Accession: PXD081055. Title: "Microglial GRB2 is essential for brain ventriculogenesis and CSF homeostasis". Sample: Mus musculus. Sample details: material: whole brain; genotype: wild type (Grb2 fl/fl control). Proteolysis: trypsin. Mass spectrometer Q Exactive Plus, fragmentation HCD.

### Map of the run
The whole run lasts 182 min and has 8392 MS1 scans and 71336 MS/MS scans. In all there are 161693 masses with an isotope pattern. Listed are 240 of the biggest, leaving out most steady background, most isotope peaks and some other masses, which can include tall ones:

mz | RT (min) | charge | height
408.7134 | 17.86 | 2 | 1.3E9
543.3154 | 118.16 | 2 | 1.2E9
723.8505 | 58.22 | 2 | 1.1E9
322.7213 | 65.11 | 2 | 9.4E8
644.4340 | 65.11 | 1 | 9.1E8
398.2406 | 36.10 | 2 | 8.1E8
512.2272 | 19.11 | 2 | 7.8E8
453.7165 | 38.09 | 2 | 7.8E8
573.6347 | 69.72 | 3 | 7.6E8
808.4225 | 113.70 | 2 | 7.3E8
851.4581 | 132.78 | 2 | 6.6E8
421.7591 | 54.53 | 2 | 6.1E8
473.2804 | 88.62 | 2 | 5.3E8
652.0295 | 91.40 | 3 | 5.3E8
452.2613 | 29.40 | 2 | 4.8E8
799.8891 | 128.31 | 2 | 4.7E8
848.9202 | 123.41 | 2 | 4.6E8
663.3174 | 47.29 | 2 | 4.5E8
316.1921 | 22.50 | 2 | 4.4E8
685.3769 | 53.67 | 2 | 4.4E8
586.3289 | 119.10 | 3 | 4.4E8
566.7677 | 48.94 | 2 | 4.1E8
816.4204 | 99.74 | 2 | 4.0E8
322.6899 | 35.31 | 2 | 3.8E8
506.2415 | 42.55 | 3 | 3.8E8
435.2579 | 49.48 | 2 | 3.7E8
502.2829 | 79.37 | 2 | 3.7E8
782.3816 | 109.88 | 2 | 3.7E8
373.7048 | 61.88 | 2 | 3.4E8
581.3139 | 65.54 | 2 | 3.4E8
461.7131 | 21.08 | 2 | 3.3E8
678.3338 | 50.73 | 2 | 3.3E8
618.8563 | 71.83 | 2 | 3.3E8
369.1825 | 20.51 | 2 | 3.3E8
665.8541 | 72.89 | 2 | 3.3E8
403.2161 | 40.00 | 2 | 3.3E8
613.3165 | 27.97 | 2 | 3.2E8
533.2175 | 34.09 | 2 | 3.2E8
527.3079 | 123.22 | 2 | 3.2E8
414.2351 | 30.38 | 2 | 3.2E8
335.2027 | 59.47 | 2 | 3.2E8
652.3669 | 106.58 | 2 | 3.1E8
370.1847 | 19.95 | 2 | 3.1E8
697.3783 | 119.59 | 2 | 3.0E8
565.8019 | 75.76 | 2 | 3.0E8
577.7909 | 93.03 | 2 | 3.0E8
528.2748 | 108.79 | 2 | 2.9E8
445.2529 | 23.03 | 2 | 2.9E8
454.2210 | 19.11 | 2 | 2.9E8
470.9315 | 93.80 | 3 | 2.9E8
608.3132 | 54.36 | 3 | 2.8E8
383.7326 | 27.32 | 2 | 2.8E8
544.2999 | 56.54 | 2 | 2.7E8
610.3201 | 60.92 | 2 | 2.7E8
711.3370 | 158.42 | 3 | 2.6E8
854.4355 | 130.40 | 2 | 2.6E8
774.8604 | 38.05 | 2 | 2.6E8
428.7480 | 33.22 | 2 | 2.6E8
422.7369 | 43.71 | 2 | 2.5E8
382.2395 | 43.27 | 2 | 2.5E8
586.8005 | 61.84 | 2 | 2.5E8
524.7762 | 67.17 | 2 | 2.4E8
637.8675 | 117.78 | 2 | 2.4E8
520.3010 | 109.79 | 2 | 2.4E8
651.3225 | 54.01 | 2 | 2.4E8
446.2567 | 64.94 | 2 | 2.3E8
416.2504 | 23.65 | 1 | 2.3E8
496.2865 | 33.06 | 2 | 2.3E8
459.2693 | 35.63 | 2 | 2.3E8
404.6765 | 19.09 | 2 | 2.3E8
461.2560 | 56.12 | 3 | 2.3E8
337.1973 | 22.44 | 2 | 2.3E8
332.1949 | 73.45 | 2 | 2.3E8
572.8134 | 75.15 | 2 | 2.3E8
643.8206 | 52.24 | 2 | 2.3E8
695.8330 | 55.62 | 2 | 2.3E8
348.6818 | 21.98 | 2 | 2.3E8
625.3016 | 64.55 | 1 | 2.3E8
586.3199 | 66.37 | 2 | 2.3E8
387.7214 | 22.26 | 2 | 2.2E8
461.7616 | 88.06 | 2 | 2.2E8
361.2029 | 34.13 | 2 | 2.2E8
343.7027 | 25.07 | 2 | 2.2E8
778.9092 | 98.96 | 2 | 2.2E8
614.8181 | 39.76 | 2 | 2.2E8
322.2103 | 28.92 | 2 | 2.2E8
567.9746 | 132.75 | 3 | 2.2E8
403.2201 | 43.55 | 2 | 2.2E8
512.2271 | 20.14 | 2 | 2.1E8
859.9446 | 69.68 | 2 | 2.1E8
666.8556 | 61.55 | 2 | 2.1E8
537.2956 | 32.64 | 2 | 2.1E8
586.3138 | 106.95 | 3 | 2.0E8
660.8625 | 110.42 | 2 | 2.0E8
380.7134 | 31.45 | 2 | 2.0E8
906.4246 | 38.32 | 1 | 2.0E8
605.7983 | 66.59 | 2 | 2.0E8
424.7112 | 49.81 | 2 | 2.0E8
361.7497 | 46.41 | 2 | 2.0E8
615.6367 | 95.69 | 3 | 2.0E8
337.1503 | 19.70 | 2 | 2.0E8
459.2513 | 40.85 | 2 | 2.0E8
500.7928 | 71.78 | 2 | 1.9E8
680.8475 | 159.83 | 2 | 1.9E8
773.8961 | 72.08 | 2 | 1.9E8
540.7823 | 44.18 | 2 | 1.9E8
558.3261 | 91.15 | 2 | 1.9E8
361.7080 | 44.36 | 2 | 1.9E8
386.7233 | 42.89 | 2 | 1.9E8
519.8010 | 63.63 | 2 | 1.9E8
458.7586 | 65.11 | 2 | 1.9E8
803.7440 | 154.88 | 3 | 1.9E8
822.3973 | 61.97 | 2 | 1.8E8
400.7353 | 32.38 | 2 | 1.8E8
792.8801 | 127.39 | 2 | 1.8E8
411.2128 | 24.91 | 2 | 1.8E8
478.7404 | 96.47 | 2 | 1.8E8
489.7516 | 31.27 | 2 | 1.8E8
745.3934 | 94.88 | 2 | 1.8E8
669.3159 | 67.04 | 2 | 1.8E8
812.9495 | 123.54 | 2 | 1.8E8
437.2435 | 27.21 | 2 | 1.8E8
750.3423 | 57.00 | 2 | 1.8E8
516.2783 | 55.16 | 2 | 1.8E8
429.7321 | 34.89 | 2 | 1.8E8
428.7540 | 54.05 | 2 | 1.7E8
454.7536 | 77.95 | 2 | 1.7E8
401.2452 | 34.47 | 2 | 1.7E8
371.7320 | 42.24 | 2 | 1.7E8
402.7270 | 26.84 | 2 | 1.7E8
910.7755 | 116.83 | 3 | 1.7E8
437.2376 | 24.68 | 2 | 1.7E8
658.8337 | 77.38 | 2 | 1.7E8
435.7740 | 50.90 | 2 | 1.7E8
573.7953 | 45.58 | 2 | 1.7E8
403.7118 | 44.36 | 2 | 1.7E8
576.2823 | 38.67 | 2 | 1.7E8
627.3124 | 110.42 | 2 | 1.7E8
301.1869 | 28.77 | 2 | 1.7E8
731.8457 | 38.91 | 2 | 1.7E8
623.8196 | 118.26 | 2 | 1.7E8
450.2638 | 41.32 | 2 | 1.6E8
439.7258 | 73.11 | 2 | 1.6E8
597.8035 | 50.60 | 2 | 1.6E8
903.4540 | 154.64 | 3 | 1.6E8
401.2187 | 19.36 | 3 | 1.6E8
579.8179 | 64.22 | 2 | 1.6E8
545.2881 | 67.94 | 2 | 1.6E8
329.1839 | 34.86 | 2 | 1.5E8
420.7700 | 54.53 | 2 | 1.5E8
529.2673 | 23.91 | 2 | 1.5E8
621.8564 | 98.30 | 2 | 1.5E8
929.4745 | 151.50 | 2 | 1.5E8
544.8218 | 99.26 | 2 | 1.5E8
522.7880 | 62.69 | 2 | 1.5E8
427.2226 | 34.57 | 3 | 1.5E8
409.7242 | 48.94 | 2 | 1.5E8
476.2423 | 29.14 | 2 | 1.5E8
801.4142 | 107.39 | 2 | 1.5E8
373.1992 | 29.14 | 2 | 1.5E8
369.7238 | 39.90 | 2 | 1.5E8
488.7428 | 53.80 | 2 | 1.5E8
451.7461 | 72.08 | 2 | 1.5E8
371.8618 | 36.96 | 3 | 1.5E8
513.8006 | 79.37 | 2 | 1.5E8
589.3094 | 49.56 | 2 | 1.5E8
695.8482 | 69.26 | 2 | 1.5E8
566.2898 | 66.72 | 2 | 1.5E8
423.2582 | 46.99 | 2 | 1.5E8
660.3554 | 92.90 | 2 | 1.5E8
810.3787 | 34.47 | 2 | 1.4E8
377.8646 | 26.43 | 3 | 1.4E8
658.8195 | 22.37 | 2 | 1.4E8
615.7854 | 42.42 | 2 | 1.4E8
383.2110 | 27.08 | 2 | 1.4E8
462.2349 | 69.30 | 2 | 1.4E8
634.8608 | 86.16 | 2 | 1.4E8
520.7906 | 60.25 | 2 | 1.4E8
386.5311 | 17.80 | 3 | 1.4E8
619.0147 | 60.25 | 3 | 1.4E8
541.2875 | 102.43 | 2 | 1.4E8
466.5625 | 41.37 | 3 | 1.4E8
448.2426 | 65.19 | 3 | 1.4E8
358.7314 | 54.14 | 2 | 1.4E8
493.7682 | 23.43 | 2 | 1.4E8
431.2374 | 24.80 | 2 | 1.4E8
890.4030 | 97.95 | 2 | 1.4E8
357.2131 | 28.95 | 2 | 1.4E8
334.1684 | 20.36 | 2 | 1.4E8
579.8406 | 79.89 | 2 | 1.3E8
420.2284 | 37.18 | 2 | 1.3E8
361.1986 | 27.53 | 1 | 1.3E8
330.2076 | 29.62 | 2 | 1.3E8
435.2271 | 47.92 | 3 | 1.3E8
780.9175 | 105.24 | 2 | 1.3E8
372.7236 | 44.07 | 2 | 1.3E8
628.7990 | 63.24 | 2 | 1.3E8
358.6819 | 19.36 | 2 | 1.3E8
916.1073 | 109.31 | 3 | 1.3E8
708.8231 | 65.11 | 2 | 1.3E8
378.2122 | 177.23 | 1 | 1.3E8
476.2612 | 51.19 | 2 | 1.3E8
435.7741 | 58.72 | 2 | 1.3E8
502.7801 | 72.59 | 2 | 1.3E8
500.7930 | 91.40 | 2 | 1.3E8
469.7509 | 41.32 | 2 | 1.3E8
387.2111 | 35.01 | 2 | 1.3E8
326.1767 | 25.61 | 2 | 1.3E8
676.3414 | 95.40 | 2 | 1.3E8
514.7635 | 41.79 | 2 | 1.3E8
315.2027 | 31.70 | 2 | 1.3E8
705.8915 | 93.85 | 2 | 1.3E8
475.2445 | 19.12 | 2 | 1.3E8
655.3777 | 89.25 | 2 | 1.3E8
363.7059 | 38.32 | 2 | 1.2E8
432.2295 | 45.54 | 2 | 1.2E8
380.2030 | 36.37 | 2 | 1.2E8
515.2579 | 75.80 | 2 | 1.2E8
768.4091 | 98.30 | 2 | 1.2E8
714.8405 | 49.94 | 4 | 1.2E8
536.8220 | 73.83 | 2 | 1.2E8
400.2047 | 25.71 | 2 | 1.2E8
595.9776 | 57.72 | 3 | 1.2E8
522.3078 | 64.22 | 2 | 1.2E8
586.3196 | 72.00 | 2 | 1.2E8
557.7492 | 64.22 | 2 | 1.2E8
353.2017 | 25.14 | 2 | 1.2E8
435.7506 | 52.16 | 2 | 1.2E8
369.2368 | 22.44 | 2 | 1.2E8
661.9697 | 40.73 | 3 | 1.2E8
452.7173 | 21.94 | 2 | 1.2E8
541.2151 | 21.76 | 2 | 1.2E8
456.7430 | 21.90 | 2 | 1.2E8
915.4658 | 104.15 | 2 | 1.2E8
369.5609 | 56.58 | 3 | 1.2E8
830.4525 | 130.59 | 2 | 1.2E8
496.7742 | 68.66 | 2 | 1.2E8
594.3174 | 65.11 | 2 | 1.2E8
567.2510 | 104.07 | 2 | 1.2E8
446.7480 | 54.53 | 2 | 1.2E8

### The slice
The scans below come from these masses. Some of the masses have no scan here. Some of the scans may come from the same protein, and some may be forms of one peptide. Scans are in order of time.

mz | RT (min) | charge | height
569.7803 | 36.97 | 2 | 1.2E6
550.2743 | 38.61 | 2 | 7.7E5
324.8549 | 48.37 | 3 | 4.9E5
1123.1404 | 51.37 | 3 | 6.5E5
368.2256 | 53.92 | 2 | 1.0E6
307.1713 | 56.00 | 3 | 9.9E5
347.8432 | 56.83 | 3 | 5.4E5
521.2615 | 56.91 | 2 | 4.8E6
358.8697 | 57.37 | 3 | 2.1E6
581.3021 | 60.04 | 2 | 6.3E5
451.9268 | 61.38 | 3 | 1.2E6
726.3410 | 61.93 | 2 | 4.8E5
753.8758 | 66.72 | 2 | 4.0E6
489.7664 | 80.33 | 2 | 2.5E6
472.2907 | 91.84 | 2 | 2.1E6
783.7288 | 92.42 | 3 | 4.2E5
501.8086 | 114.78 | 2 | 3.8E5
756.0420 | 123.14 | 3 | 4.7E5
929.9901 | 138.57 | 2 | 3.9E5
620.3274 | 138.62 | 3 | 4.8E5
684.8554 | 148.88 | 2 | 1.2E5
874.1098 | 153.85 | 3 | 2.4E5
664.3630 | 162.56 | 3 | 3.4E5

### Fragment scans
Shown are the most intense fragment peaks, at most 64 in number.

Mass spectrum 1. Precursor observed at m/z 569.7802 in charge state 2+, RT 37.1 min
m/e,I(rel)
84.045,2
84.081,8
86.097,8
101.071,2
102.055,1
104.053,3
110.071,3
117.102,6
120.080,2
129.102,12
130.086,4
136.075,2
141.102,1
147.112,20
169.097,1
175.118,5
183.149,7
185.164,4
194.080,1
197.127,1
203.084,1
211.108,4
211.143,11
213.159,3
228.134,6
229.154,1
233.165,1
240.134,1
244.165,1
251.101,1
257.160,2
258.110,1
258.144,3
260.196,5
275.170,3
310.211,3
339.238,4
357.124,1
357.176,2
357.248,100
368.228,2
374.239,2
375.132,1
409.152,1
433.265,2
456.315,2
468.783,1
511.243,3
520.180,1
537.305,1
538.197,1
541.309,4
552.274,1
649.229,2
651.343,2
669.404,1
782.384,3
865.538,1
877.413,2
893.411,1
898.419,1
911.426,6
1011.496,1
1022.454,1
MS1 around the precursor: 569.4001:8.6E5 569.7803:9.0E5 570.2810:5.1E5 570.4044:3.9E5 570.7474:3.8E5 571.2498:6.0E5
Call: VQEMNYVQK
Confidence: 99%
Other candidates: none found
Labelled peaks:
* 147.112 = y1+
* 275.170 = y2+
* 374.239 = y3+
* 537.305 = y4+
* 651.343 = y5+
* 782.384 = y6+
* 911.426 = y7+
* 228.134 = b2+
* 357.176 = b3+
* 129.102 = y1-H2O+
* 130.086 = y1-NH3+
* 257.160 = y2-H2O+
* 258.144 = y2-NH3+
* 893.411 = y7-H2O+
* 1022.454 = y8-NH3+
* 511.243 = y8-H2O++
* 211.108 = b2-NH3+
* 357.124 = int(EMN-H2O)
* 375.132 = int(EMN)
* 409.152 = int(MNY)
* 538.197 = int(EMNY)
* 84.045 = imm E-H2O
* 84.081 = imm K-NH3
* 101.071 = imm Q
* 102.055 = imm E
* 104.053 = imm M
* 136.075 = imm Y

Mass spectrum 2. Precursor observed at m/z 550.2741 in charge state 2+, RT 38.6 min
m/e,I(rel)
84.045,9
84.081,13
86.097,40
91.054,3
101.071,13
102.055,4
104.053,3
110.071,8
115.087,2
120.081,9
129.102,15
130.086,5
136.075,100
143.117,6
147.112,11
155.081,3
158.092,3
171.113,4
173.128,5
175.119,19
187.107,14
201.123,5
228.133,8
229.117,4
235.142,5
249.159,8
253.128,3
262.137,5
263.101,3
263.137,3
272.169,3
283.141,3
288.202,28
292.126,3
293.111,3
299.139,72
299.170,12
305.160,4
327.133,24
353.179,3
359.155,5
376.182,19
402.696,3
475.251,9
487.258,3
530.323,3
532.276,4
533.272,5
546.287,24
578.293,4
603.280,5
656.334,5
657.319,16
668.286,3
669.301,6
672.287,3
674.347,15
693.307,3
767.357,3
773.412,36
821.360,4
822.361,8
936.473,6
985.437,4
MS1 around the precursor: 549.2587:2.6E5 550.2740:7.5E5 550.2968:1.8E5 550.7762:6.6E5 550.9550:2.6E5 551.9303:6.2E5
Call: YYVQAVNDK
Confidence: 99%
Other candidates: none found
Labelled peaks:
* 147.112 = y1+
* 262.137 = y2+
* 376.182 = y3+
* 475.251 = y4+
* 546.287 = y5+
* 674.347 = y6+
* 773.412 = y7+
* 936.473 = y8+
* 327.133 = b2+
* 129.102 = y1-H2O+
* 130.086 = y1-NH3+
* 359.155 = y3-NH3+
* 656.334 = y6-H2O+
* 657.319 = y6-NH3+
* 299.139 = a2+
* 143.117 = int(AV-CO)
* 171.113 = int(AV)
* 228.133 = int(VQ)
* 235.142 = int(YV-CO)
* 263.137 = int(YV)
* 299.170 = int(VQA)
* 84.045 = imm Q-NH3
* 84.081 = imm K-NH3
* 101.071 = imm Q
* 136.075 = imm Y

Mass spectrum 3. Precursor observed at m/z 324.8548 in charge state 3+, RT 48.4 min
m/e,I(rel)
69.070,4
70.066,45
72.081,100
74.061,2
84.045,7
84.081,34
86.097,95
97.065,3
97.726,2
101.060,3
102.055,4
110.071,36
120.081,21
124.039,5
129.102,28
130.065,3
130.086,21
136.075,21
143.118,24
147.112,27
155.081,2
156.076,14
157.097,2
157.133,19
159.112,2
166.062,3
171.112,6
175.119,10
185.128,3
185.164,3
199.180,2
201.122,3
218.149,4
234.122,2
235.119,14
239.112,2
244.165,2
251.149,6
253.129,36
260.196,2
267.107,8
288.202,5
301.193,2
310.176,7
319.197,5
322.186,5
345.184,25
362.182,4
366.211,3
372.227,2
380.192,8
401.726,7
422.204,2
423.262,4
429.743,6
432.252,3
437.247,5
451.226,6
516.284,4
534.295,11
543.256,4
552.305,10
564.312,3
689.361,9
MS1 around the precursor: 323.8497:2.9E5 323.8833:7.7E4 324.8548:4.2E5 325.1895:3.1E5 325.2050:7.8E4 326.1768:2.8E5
Call: VALHELYK
Confidence: 99%
Other candidates: none found
Labelled peaks:
* 147.112 = y1+
* 74.061 = y1++
* 310.176 = y2+
* 423.262 = y3+
* 552.305 = y4+
* 689.361 = y5+
* 345.184 = y5++
* 401.726 = y6++
* 437.247 = y7++
* 171.112 = b2+
* 129.102 = y1-H2O+
* 130.086 = y1-NH3+
* 534.295 = y4-H2O+
* 143.118 = a2+
* 157.133 = int(AL-CO)
* 185.128 = int(AL)
* 239.112 = int(HE-CO)
* 251.149 = int(LH)
* 267.107 = int(HE)
* 322.186 = int(ALH)
* 362.182 = int(LHE-H2O)
* 380.192 = int(LHE)
* 451.226 = int(ALHE)
* 543.256 = int(HELY)
* 72.081 = imm V
* 84.045 = imm E-H2O
* 84.081 = imm K-NH3
* 86.097 = imm L/I
* 102.055 = imm E
* 110.071 = imm H
* 136.075 = imm Y

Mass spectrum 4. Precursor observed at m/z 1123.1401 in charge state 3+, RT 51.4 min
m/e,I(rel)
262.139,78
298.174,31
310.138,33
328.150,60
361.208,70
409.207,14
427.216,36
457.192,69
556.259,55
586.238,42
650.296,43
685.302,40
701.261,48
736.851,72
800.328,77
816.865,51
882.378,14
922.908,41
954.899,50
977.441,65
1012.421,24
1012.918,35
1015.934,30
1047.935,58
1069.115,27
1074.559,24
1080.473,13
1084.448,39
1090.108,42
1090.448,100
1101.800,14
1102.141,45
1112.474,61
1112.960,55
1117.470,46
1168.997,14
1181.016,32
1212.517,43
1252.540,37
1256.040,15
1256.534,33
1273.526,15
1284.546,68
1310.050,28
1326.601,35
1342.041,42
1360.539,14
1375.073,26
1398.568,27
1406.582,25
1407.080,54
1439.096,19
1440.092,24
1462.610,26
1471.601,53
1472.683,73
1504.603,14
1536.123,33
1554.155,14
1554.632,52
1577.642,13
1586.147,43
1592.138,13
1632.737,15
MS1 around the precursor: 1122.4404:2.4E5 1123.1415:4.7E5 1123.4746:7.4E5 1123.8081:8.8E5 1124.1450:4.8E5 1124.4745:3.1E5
Call: VPTEEEDGSSLEADM[Oxidation]EC[Carbamidomethyl]PNQRPTESSDVDK
Confidence: 98%
Other candidates: none found
Labelled peaks:
* 262.139 = y2+
* 361.208 = y3+
* 650.296 = y6+
* 977.441 = y9+
* 1472.683 = y13+
* 736.851 = y13++
* 1632.737 = y14+
* 816.865 = y14++
* 954.899 = y16++
* 1012.421 = y17++
* 1047.935 = y18++
* 1112.474 = y19++
* 1168.997 = y20++
* 1212.517 = y21++
* 1256.040 = y22++
* 1284.546 = y23++
* 1342.041 = y24++
* 1406.582 = y25++
* 1586.147 = y28++
* 1090.108 = y29+++
* 298.174 = b3+
* 427.216 = b4+
* 556.259 = b5+
* 685.302 = b6+
* 800.328 = b7+
* 1273.526 = b12+
* 922.908 = y16-CH4SO++
* 1015.934 = y18-CH4SO++
* 1252.540 = y23-CH4SO++
* 1310.050 = y24-CH4SO++
* 1462.610 = y26-NH3++
* 1577.642 = y28-NH3++
* 409.207 = b4-H2O+
* 1101.800 = precursor-CH4SO+++
* 1117.470 = precursor-NH3+++
* 310.138 = int(PTE-H2O)
* 328.150 = int(PTE)
* 457.192 = int(PTEE)
* 701.261 = int(PTEEED)
* 1012.918 = y17++ isotope
* 1090.448 = y29+++ isotope
* 1102.141 = precursor-CH4SO+++ isotope
* 1256.534 = y22++ isotope
* 1407.080 = y25++ isotope

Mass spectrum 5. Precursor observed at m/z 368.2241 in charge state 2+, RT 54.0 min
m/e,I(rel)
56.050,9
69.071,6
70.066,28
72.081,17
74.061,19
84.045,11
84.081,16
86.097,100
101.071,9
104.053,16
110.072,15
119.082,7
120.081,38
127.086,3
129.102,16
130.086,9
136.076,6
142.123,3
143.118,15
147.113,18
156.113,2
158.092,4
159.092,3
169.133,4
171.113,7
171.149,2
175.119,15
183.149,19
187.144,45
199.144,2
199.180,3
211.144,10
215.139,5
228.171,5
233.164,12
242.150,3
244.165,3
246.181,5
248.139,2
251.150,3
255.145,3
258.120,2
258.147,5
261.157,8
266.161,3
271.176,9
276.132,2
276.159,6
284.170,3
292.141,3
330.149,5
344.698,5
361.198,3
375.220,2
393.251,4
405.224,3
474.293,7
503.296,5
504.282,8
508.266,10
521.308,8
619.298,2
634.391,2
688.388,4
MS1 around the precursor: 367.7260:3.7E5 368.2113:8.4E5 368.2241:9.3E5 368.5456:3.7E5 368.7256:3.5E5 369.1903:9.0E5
Call: TIFGGIK
Confidence: 40%
Other candidates: TLFGGLK (confidence 40%); another sequence or form (confidence 20%)
Labelled peaks under the best match:
* 147.113 = y1+
* 521.308 = y5+
* 261.157 = y5++
* 634.391 = y6+
* 215.139 = b2+
* 129.102 = y1-H2O+
* 130.086 = y1-NH3+
* 504.282 = y5-NH3+
* 74.061 = a1+
* 187.144 = a2+
* 143.118 = int(GI-CO)
* 171.113 = int(GI)
* 84.081 = imm K-NH3
* 86.097 = imm L/I
* 120.081 = imm F

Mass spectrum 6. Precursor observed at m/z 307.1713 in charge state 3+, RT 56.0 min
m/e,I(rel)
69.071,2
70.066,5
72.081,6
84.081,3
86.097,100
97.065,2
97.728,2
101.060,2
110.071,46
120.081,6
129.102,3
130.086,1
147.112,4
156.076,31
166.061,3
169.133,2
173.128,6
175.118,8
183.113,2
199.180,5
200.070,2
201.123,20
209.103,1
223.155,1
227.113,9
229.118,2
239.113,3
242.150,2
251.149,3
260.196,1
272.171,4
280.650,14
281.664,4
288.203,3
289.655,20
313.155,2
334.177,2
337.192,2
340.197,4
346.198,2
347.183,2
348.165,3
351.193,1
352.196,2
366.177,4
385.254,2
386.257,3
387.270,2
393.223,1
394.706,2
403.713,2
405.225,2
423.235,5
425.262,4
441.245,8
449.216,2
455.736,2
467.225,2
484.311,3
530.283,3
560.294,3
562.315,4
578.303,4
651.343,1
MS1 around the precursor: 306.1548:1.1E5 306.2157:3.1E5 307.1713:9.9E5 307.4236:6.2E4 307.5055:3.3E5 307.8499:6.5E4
Call: DLLQQFR
Confidence: 55%
Other candidates: another sequence or form (confidence 45%)
Labelled peaks:
* 175.118 = y1+
* 578.303 = y4+
* 289.655 = y4++
* 346.198 = y5++
* 229.118 = b2+
* 560.294 = y4-H2O+
* 201.123 = a2+
* 86.097 = imm L/I
* 120.081 = imm F

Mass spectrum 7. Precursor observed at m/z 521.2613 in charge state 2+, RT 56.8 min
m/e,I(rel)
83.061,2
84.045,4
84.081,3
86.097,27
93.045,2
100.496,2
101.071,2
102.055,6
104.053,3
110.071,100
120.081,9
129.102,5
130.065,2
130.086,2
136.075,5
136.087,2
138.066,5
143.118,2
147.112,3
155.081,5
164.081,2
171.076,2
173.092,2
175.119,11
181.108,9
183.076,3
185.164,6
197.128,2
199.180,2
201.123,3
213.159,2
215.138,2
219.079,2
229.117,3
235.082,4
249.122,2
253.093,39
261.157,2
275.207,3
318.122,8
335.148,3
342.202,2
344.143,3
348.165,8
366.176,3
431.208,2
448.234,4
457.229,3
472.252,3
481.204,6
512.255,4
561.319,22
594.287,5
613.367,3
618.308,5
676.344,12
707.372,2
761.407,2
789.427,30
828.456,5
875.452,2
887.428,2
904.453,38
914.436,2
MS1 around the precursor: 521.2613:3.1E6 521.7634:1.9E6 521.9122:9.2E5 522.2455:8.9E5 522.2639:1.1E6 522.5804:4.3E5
Call: HDLDLIC[Carbamidomethyl]R
Confidence: 99%
Other candidates: none found
Labelled peaks:
* 175.119 = y1+
* 335.148 = y2+
* 448.234 = y3+
* 561.319 = y4+
* 676.344 = y5+
* 789.427 = y6+
* 904.453 = y7+
* 253.093 = b2+
* 366.176 = b3+
* 481.204 = b4+
* 594.287 = b5+
* 707.372 = b6+
* 318.122 = y2-NH3+
* 431.208 = y3-NH3+
* 887.428 = y7-NH3+
* 235.082 = b2-H2O+
* 348.165 = b3-H2O+
* 512.255 = precursor-H2O++
* 201.123 = int(DL-CO)
* 229.117 = int(DL)
* 342.202 = int(LDL)
* 344.143 = int(DLD)
* 457.229 = int(DLDL)
* 86.097 = imm L/I
* 110.071 = imm H

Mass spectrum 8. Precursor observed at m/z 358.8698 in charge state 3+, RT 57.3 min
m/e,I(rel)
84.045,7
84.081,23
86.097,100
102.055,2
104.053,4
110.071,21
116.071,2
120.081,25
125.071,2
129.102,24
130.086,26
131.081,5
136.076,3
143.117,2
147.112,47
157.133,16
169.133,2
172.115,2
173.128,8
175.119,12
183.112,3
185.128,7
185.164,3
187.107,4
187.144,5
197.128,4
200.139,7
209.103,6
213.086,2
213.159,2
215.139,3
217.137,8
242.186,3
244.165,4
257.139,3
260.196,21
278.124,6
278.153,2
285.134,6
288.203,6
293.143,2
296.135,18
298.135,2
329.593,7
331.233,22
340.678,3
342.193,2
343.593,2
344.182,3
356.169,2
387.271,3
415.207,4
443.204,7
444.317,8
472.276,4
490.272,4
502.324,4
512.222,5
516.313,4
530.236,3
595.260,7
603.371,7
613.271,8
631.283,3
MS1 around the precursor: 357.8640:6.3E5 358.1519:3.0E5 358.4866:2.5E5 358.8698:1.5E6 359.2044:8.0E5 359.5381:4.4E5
Call: SAHFSTLAIK
Confidence: 99%
Other candidates: none found
Labelled peaks:
* 147.112 = y1+
* 260.196 = y2+
* 331.233 = y3+
* 444.317 = y4+
* 296.135 = b3+
* 443.204 = b4+
* 530.236 = b5+
* 631.283 = b6+
* 129.102 = y1-H2O+
* 130.086 = y1-NH3+
* 242.186 = y2-H2O+
* 278.124 = b3-H2O+
* 512.222 = b5-H2O+
* 613.271 = b6-H2O+
* 131.081 = a2+
* 415.207 = a4+
* 157.133 = int(LA-CO)
* 185.128 = int(LA)
* 187.144 = int(TL-CO)
* 197.128 = int(TL-H2O)
* 209.103 = int(AH)
* 215.139 = int(TL)
* 257.139 = int(HF-CO)
* 285.134 = int(HF)
* 356.169 = int(AHF)
* 84.081 = imm K-NH3
* 86.097 = imm L/I
* 110.071 = imm H
* 120.081 = imm F

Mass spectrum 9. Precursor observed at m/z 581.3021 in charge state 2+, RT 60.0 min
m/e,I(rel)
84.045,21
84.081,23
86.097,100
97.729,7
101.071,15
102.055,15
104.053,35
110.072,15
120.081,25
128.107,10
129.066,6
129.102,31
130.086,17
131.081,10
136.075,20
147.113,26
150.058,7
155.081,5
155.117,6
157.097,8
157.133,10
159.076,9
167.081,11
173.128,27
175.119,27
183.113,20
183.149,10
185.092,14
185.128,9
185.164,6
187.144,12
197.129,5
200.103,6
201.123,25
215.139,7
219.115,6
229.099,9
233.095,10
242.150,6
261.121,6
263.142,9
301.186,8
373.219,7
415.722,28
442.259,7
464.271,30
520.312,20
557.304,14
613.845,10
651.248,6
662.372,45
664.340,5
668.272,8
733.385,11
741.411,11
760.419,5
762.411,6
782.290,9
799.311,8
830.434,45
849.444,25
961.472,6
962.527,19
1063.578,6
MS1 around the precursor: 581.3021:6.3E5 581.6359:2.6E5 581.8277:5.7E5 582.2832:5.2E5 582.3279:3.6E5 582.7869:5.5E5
Call: VTMPGETLASR
Confidence: 65%
Other candidates: another sequence or form (confidence 35%)
Labelled peaks:
* 175.119 = y1+
* 733.385 = y7+
* 830.434 = y8+
* 415.722 = y8++
* 961.472 = y9+
* 201.123 = b2+
* 183.113 = b2-H2O+
* 173.128 = a2+
* 84.045 = imm E-H2O
* 86.097 = imm L/I
* 102.055 = imm E
* 104.053 = imm M

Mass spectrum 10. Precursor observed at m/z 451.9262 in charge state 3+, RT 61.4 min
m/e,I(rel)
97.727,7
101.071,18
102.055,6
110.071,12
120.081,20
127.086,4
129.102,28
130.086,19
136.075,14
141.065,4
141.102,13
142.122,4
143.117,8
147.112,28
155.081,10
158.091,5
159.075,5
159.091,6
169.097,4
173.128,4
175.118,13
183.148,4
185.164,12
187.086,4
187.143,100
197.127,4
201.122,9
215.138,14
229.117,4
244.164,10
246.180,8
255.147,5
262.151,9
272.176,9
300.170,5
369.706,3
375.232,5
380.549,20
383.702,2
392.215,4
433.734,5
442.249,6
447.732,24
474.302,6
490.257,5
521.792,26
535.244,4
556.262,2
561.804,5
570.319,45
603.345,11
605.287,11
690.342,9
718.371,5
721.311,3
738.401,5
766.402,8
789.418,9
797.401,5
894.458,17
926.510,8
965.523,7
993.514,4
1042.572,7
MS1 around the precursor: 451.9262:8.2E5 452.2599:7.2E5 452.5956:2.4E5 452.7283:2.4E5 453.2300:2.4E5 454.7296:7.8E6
Call: TLPGMNRPIQVK
Confidence: 80%
Other candidates: another sequence or form (confidence 20%)
Labelled peaks:
* 147.112 = y1+
* 246.180 = y2+
* 244.164 = y4++
* 1042.572 = y9+
* 521.792 = y9++
* 570.319 = y10++
* 380.549 = y10+++
* 215.138 = b2+
* 129.102 = y1-H2O+
* 130.086 = y1-NH3+
* 561.804 = y10-NH3++
* 197.127 = b2-H2O+
* 187.143 = a2+
* 556.262 = int(PGMNR)
* 101.071 = imm Q

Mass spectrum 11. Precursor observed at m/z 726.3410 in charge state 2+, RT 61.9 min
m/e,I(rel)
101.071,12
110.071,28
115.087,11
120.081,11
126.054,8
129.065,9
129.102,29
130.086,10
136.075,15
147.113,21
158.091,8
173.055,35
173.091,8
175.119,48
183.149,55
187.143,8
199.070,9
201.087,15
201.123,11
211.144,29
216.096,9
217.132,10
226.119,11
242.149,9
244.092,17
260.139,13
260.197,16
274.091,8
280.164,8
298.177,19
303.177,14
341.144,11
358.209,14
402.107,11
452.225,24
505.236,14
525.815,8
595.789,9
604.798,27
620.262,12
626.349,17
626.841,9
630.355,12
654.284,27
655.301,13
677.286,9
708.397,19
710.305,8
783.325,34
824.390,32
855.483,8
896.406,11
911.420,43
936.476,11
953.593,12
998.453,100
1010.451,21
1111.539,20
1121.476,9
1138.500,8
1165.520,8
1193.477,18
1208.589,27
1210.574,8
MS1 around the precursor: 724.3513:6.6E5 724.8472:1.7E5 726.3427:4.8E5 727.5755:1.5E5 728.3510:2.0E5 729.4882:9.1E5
Call: DGAPLSSGISDYNR
Confidence: 99%
Other candidates: none found
Labelled peaks:
* 175.119 = y1+
* 452.225 = y3+
* 654.284 = y5+
* 824.390 = y7+
* 911.420 = y8+
* 998.453 = y9+
* 1111.539 = y10+
* 1208.589 = y11+
* 604.798 = y11++
* 173.055 = b2+
* 244.092 = b3+
* 341.144 = b4+
* 158.091 = y1-NH3+
* 595.789 = y11-H2O++
* 216.096 = a3+
* 101.071 = int(GA-CO)
* 129.065 = int(GA)
* 183.149 = int(PL-CO)
* 201.123 = int(LS)
* 211.144 = int(PL)
* 226.119 = int(GAP)
* 280.164 = int(PLS-H2O)
* 298.177 = int(PLS)
* 136.075 = imm Y

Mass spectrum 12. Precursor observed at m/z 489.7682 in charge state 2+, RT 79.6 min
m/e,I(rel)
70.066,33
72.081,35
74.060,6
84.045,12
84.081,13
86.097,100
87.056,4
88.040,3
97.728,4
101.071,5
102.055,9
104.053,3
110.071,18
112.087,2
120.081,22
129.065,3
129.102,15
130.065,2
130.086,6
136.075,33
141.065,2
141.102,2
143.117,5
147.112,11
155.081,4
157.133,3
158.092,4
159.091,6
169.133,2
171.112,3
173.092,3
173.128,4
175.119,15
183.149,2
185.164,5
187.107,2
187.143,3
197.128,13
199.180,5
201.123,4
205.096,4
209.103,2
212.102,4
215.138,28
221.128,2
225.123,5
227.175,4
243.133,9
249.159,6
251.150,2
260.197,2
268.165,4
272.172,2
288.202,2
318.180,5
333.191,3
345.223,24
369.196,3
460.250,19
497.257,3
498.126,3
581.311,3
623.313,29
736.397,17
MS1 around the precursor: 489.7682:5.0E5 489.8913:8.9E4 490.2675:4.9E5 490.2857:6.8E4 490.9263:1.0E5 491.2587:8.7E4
Call: ELLYDGLR
Confidence: 99%
Other candidates: none found
Labelled peaks:
* 175.119 = y1+
* 288.202 = y2+
* 345.223 = y3+
* 460.250 = y4+
* 623.313 = y5+
* 736.397 = y6+
* 243.133 = b2+
* 158.092 = y1-NH3+
* 225.123 = b2-H2O+
* 102.055 = a1+
* 215.138 = a2+
* 143.117 = int(GL-CO)
* 171.112 = int(GL)
* 199.180 = int(LL-CO)
* 227.175 = int(LL)
* 84.045 = imm E-H2O
* 86.097 = imm L/I
* 88.040 = imm D
* 112.087 = imm R-NH3
* 136.075 = imm Y

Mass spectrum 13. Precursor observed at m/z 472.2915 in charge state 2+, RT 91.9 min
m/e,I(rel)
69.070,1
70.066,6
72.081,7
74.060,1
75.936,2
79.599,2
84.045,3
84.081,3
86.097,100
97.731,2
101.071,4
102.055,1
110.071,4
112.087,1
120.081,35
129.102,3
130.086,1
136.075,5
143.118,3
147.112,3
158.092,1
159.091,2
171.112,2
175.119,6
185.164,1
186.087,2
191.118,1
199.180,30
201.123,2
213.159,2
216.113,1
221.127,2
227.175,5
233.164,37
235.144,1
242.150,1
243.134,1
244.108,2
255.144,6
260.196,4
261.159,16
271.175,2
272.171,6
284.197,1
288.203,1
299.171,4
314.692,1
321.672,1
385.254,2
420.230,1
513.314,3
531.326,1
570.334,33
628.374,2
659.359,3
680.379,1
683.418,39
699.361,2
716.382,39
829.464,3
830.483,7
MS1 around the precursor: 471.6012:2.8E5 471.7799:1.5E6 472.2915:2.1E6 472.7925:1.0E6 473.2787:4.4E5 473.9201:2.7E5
Call: LFIGQIPR
Confidence: 99%
Other candidates: none found
Labelled peaks:
* 175.119 = y1+
* 272.171 = y2+
* 385.254 = y3+
* 513.314 = y4+
* 570.334 = y5+
* 683.418 = y6+
* 830.483 = y7+
* 261.159 = b2+
* 158.092 = y1-NH3+
* 255.144 = y2-NH3+
* 233.164 = a2+
* 143.118 = int(IG-CO)
* 171.112 = int(IG)
* 186.087 = int(GQ)
* 242.150 = int(QI)
* 299.171 = int(IGQ)
* 70.066 = imm P
* 84.045 = imm Q-NH3
* 86.097 = imm L/I
* 101.071 = imm Q
* 112.087 = imm R-NH3
* 120.081 = imm F
Looks chimeric with: LIGWGQIR, 2+, precursor 471.78. Ions: b2+ 227.175, b3+ 284.197, y2+ 288.203, y5+ 659.359, y6+ 716.382, y7+ 829.464

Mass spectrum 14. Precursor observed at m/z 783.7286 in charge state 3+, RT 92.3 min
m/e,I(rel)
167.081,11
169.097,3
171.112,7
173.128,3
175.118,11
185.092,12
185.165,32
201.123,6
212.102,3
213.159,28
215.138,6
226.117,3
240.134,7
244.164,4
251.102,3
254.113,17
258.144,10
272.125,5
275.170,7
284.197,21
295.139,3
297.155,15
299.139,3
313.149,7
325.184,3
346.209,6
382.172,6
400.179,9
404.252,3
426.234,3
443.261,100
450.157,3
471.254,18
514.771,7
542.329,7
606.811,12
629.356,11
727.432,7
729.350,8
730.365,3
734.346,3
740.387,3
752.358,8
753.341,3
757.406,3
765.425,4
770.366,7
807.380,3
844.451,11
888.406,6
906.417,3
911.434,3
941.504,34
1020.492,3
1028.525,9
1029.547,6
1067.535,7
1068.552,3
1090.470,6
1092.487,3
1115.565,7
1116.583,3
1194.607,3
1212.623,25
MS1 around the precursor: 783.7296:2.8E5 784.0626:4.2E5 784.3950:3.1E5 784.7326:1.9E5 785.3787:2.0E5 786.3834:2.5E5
Call: VIAVNDYGFGTPSSPSQSVPAQK
Confidence: 99%
Other candidates: none found
Labelled peaks:
* 275.170 = y2+
* 346.209 = y3+
* 443.261 = y4+
* 542.329 = y5+
* 629.356 = y6+
* 844.451 = y8+
* 941.504 = y9+
* 471.254 = y9++
* 1028.525 = y10+
* 514.771 = y10++
* 1115.565 = y11+
* 1212.623 = y12+
* 606.811 = y12++
* 213.159 = b2+
* 284.197 = b3+
* 258.144 = y2-NH3+
* 426.234 = y4-NH3+
* 740.387 = y7-NH3+
* 1194.607 = y12-H2O+
* 185.165 = a2+
* 167.081 = int(PS-H2O)
* 169.097 = int(PA)
* 171.112 = int(AV)
* 185.092 = int(PS)
* 254.113 = int(PSS-H2O)
* 272.125 = int(PSS)
* 295.139 = int(PSQ-H2O)
* 297.155 = int(PAQ)
* 313.149 = int(PSQ)
* 400.179 = int(AVND)

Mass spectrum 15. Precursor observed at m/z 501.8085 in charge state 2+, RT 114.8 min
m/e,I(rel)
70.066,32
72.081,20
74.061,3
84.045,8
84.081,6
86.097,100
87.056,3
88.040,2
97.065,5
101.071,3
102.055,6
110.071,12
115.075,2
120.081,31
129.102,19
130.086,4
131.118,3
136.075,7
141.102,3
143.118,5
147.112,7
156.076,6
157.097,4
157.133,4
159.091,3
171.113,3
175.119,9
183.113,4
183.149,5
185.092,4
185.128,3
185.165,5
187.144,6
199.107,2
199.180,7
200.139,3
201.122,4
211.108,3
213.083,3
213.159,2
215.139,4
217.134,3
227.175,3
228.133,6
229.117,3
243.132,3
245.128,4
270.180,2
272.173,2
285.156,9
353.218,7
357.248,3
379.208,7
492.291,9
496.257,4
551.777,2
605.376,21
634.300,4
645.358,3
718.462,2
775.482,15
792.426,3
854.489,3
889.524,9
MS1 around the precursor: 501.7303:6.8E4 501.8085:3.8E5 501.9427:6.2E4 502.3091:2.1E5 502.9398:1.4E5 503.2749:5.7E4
Call: INGILLGFR
Confidence: 99%
Other candidates: none found
Labelled peaks:
* 175.119 = y1+
* 379.208 = y3+
* 492.291 = y4+
* 605.376 = y5+
* 718.462 = y6+
* 775.482 = y7+
* 889.524 = y8+
* 228.133 = b2+
* 285.156 = b3+
* 211.108 = b2-NH3+
* 200.139 = a2+
* 143.118 = int(GI-CO)
* 171.113 = int(GI)
* 199.180 = int(IL-CO)
* 227.175 = int(IL)
* 86.097 = imm L/I
* 87.056 = imm N
* 120.081 = imm F

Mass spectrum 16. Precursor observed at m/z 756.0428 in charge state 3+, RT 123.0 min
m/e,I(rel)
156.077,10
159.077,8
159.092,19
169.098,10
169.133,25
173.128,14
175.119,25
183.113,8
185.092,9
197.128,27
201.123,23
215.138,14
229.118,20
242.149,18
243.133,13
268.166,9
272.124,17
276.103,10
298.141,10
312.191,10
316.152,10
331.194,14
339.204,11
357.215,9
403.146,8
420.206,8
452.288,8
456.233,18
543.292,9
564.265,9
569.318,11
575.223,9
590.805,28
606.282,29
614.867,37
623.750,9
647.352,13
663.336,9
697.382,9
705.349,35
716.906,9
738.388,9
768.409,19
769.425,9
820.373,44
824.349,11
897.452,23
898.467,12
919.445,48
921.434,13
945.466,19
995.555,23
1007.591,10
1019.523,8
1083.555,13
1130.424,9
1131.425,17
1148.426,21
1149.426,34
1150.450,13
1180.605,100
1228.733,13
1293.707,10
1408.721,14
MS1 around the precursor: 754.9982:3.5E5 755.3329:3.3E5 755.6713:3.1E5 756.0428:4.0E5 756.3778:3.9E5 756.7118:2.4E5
Call: IDSAEWGVDLPSVEAQLGSHR
Confidence: 99%
Other candidates: none found
Labelled peaks:
* 175.119 = y1+
* 456.233 = y4+
* 569.318 = y5+
* 697.382 = y6+
* 768.409 = y7+
* 897.452 = y8+
* 1083.555 = y10+
* 1180.605 = y11+
* 590.805 = y11++
* 1293.707 = y12+
* 647.352 = y12++
* 1408.721 = y13+
* 1019.523 = y19++
* 229.118 = b2+
* 316.152 = b3+
* 298.141 = b3-H2O+
* 201.123 = a2+
* 272.124 = int(GVD)
* 403.146 = int(DSAE)
* 159.092 = imm W

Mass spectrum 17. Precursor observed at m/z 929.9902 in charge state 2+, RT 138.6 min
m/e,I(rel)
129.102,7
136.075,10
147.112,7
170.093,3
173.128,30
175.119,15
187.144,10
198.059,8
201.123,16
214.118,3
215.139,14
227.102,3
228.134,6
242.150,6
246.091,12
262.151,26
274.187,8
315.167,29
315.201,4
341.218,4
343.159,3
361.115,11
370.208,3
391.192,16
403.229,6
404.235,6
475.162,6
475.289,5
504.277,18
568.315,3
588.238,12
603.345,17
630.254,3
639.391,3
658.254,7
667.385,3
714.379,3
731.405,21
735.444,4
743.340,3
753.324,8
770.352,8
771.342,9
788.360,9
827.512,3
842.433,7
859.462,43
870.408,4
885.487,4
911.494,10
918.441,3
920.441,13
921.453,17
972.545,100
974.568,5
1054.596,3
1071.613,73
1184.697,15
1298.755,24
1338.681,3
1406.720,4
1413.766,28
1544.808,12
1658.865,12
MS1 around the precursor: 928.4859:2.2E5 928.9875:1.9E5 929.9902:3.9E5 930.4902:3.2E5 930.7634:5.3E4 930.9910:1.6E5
Call: TVNMDNLVLQQVLESR
Confidence: 99%
Other candidates: none found
Labelled peaks:
* 175.119 = y1+
* 262.151 = y2+
* 391.192 = y3+
* 504.277 = y4+
* 603.345 = y5+
* 731.405 = y6+
* 859.462 = y7+
* 972.545 = y8+
* 1071.613 = y9+
* 1184.697 = y10+
* 1413.766 = y12+
* 1544.808 = y13+
* 1658.865 = y14+
* 201.123 = b2+
* 315.167 = b3+
* 788.360 = b7+
* 714.379 = y6-NH3+
* 842.433 = y7-NH3+
* 1054.596 = y9-NH3+
* 658.254 = b6-NH3+
* 770.352 = b7-H2O+
* 870.408 = b8-NH3+
* 1338.681 = b12-NH3+
* 173.128 = a2+
* 214.118 = int(VN)
* 228.134 = int(NL)
* 242.150 = int(LQ)
* 246.091 = int(NM)
* 341.218 = int(VLQ)
* 343.159 = int(DNL)
* 361.115 = int(NMD)
* 370.208 = int(LQQ)
* 475.162 = int(NMDN)

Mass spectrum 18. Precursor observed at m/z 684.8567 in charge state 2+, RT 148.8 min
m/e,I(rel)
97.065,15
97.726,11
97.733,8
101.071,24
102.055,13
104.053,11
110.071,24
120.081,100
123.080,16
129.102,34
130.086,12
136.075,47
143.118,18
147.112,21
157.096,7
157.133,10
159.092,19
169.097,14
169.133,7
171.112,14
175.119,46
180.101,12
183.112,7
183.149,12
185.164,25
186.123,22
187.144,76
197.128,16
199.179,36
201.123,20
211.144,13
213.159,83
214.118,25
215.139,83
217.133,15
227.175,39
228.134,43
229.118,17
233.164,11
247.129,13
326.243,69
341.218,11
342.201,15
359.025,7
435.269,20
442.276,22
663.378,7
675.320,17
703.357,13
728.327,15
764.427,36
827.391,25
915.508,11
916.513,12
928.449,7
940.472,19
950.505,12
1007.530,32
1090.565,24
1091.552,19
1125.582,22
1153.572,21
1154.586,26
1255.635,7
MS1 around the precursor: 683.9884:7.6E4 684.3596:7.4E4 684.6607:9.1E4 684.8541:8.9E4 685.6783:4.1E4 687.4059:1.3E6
Call: TIM[Oxidation]GWTLDFLR
Confidence: 90%
Other candidates: none found
Labelled peaks:
* 175.119 = y1+
* 435.269 = y3+
* 663.378 = y5+
* 764.427 = y6+
* 950.505 = y7+
* 1007.530 = y8+
* 215.139 = b2+
* 1090.565 = y9-CH4SO+
* 197.128 = b2-H2O+
* 187.144 = a2+
* 104.053 = imm M
* 120.081 = imm F
* 159.092 = imm W

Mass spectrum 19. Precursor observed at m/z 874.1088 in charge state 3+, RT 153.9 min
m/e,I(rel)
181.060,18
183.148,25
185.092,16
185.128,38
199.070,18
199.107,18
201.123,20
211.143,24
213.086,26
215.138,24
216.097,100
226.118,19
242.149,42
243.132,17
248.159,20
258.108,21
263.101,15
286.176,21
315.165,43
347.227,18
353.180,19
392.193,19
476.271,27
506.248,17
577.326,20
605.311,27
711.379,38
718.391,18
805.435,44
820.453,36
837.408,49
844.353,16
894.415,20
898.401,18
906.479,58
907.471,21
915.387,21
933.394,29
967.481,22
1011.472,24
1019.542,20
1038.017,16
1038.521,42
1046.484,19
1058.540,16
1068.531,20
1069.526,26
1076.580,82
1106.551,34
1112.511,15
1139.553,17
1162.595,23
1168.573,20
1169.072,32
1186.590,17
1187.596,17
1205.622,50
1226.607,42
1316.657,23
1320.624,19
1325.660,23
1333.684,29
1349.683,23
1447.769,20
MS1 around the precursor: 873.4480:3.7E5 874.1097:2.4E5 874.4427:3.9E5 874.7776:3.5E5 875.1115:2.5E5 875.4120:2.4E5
Call: SQVMDEATALQLQEGLTSIEEVTK
Confidence: 99%
Other candidates: none found
Labelled peaks:
* 248.159 = y2+
* 347.227 = y3+
* 476.271 = y4+
* 605.311 = y5+
* 718.391 = y6+
* 805.435 = y7+
* 906.479 = y8+
* 1076.580 = y10+
* 1205.622 = y11+
* 1333.684 = y12+
* 216.097 = b2+
* 315.165 = b3+
* 933.394 = b9+
* 1046.484 = b10+
* 1316.657 = y12-NH3+
* 199.070 = b2-NH3+
* 844.353 = b8-H2O+
* 915.387 = b9-H2O+
* 286.176 = int(TAL)

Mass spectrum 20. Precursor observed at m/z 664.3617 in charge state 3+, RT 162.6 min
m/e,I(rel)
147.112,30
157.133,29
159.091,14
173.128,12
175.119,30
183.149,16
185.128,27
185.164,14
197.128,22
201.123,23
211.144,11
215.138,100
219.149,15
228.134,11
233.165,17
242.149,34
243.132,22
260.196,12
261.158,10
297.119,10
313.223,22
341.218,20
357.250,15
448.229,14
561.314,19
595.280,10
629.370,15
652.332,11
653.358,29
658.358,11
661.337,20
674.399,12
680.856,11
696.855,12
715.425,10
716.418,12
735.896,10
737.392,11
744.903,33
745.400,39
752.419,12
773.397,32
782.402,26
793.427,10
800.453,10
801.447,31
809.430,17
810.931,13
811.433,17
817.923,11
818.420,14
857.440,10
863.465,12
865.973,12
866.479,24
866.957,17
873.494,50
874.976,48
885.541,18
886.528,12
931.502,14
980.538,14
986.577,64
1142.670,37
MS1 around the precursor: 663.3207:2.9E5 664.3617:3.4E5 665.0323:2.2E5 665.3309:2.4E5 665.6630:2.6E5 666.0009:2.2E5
Call: no reliable match

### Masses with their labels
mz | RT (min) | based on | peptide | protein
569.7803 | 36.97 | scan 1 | VQEMNYVQK | Acsl4
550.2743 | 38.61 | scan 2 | YYVQAVNDK | Sdk2
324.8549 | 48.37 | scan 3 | VALHELYK | Plxnb1
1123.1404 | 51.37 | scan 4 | VPTEEEDGSSLEADM[Oxidation]EC[Carbamidomethyl]PNQRPTESSDVDK | Hsph1
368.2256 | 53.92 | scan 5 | TIFGGIK (I or L uncertain) | Hhat (or a close relative)
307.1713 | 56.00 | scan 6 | DLLQQFR (uncertain) | Plec, if the peptide is right
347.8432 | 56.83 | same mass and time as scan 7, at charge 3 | HDLDLIC[Carbamidomethyl]R | Ppp1cb (or a close relative)
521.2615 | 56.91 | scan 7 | HDLDLIC[Carbamidomethyl]R | Ppp1cb (or a close relative)
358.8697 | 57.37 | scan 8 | SAHFSTLAIK | Ogt
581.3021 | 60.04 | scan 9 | VTMPGETLASR (uncertain) | Ogt, if the peptide is right
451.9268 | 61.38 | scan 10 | TLPGMNRPIQVK (uncertain) | Celf4 (or a close relative), if the peptide is right
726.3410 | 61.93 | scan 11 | DGAPLSSGISDYNR | Sdk2
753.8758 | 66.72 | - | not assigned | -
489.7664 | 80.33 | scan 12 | ELLYDGLR | Sdk2
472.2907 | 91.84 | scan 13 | LFIGQIPR | Celf4
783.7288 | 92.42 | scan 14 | VIAVNDYGFGTPSSPSQSVPAQK | Sdk2
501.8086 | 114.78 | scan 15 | INGILLGFR | Sdk2
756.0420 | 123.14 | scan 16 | IDSAEWGVDLPSVEAQLGSHR | Plec
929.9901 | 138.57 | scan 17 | TVNMDNLVLQQVLESR | Gsdme
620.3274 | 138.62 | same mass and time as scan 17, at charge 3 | TVNMDNLVLQQVLESR | Gsdme
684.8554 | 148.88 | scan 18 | TIM[Oxidation]GWTLDFLR | Bax
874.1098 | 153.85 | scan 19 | SQVMDEATALQLQEGLTSIEEVTK | Plec
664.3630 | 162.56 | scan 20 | not assigned | -

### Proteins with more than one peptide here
- Scans 2, 11, 12, 14 and 15: 5 peptides of Protein sidekick-2 (Sdk2, Q6V4S5). These scans cover residues 185-193, 258-271, 1534-1542, 1547-1554 and 1904-1926 of its 2176 residues.
- Scans 16 and 19: 2 peptides of Plectin (Plec, Q9QXS1). These scans cover residues 684-704 and 4044-4067 of its 4691 residues. Scan 6 may belong here too.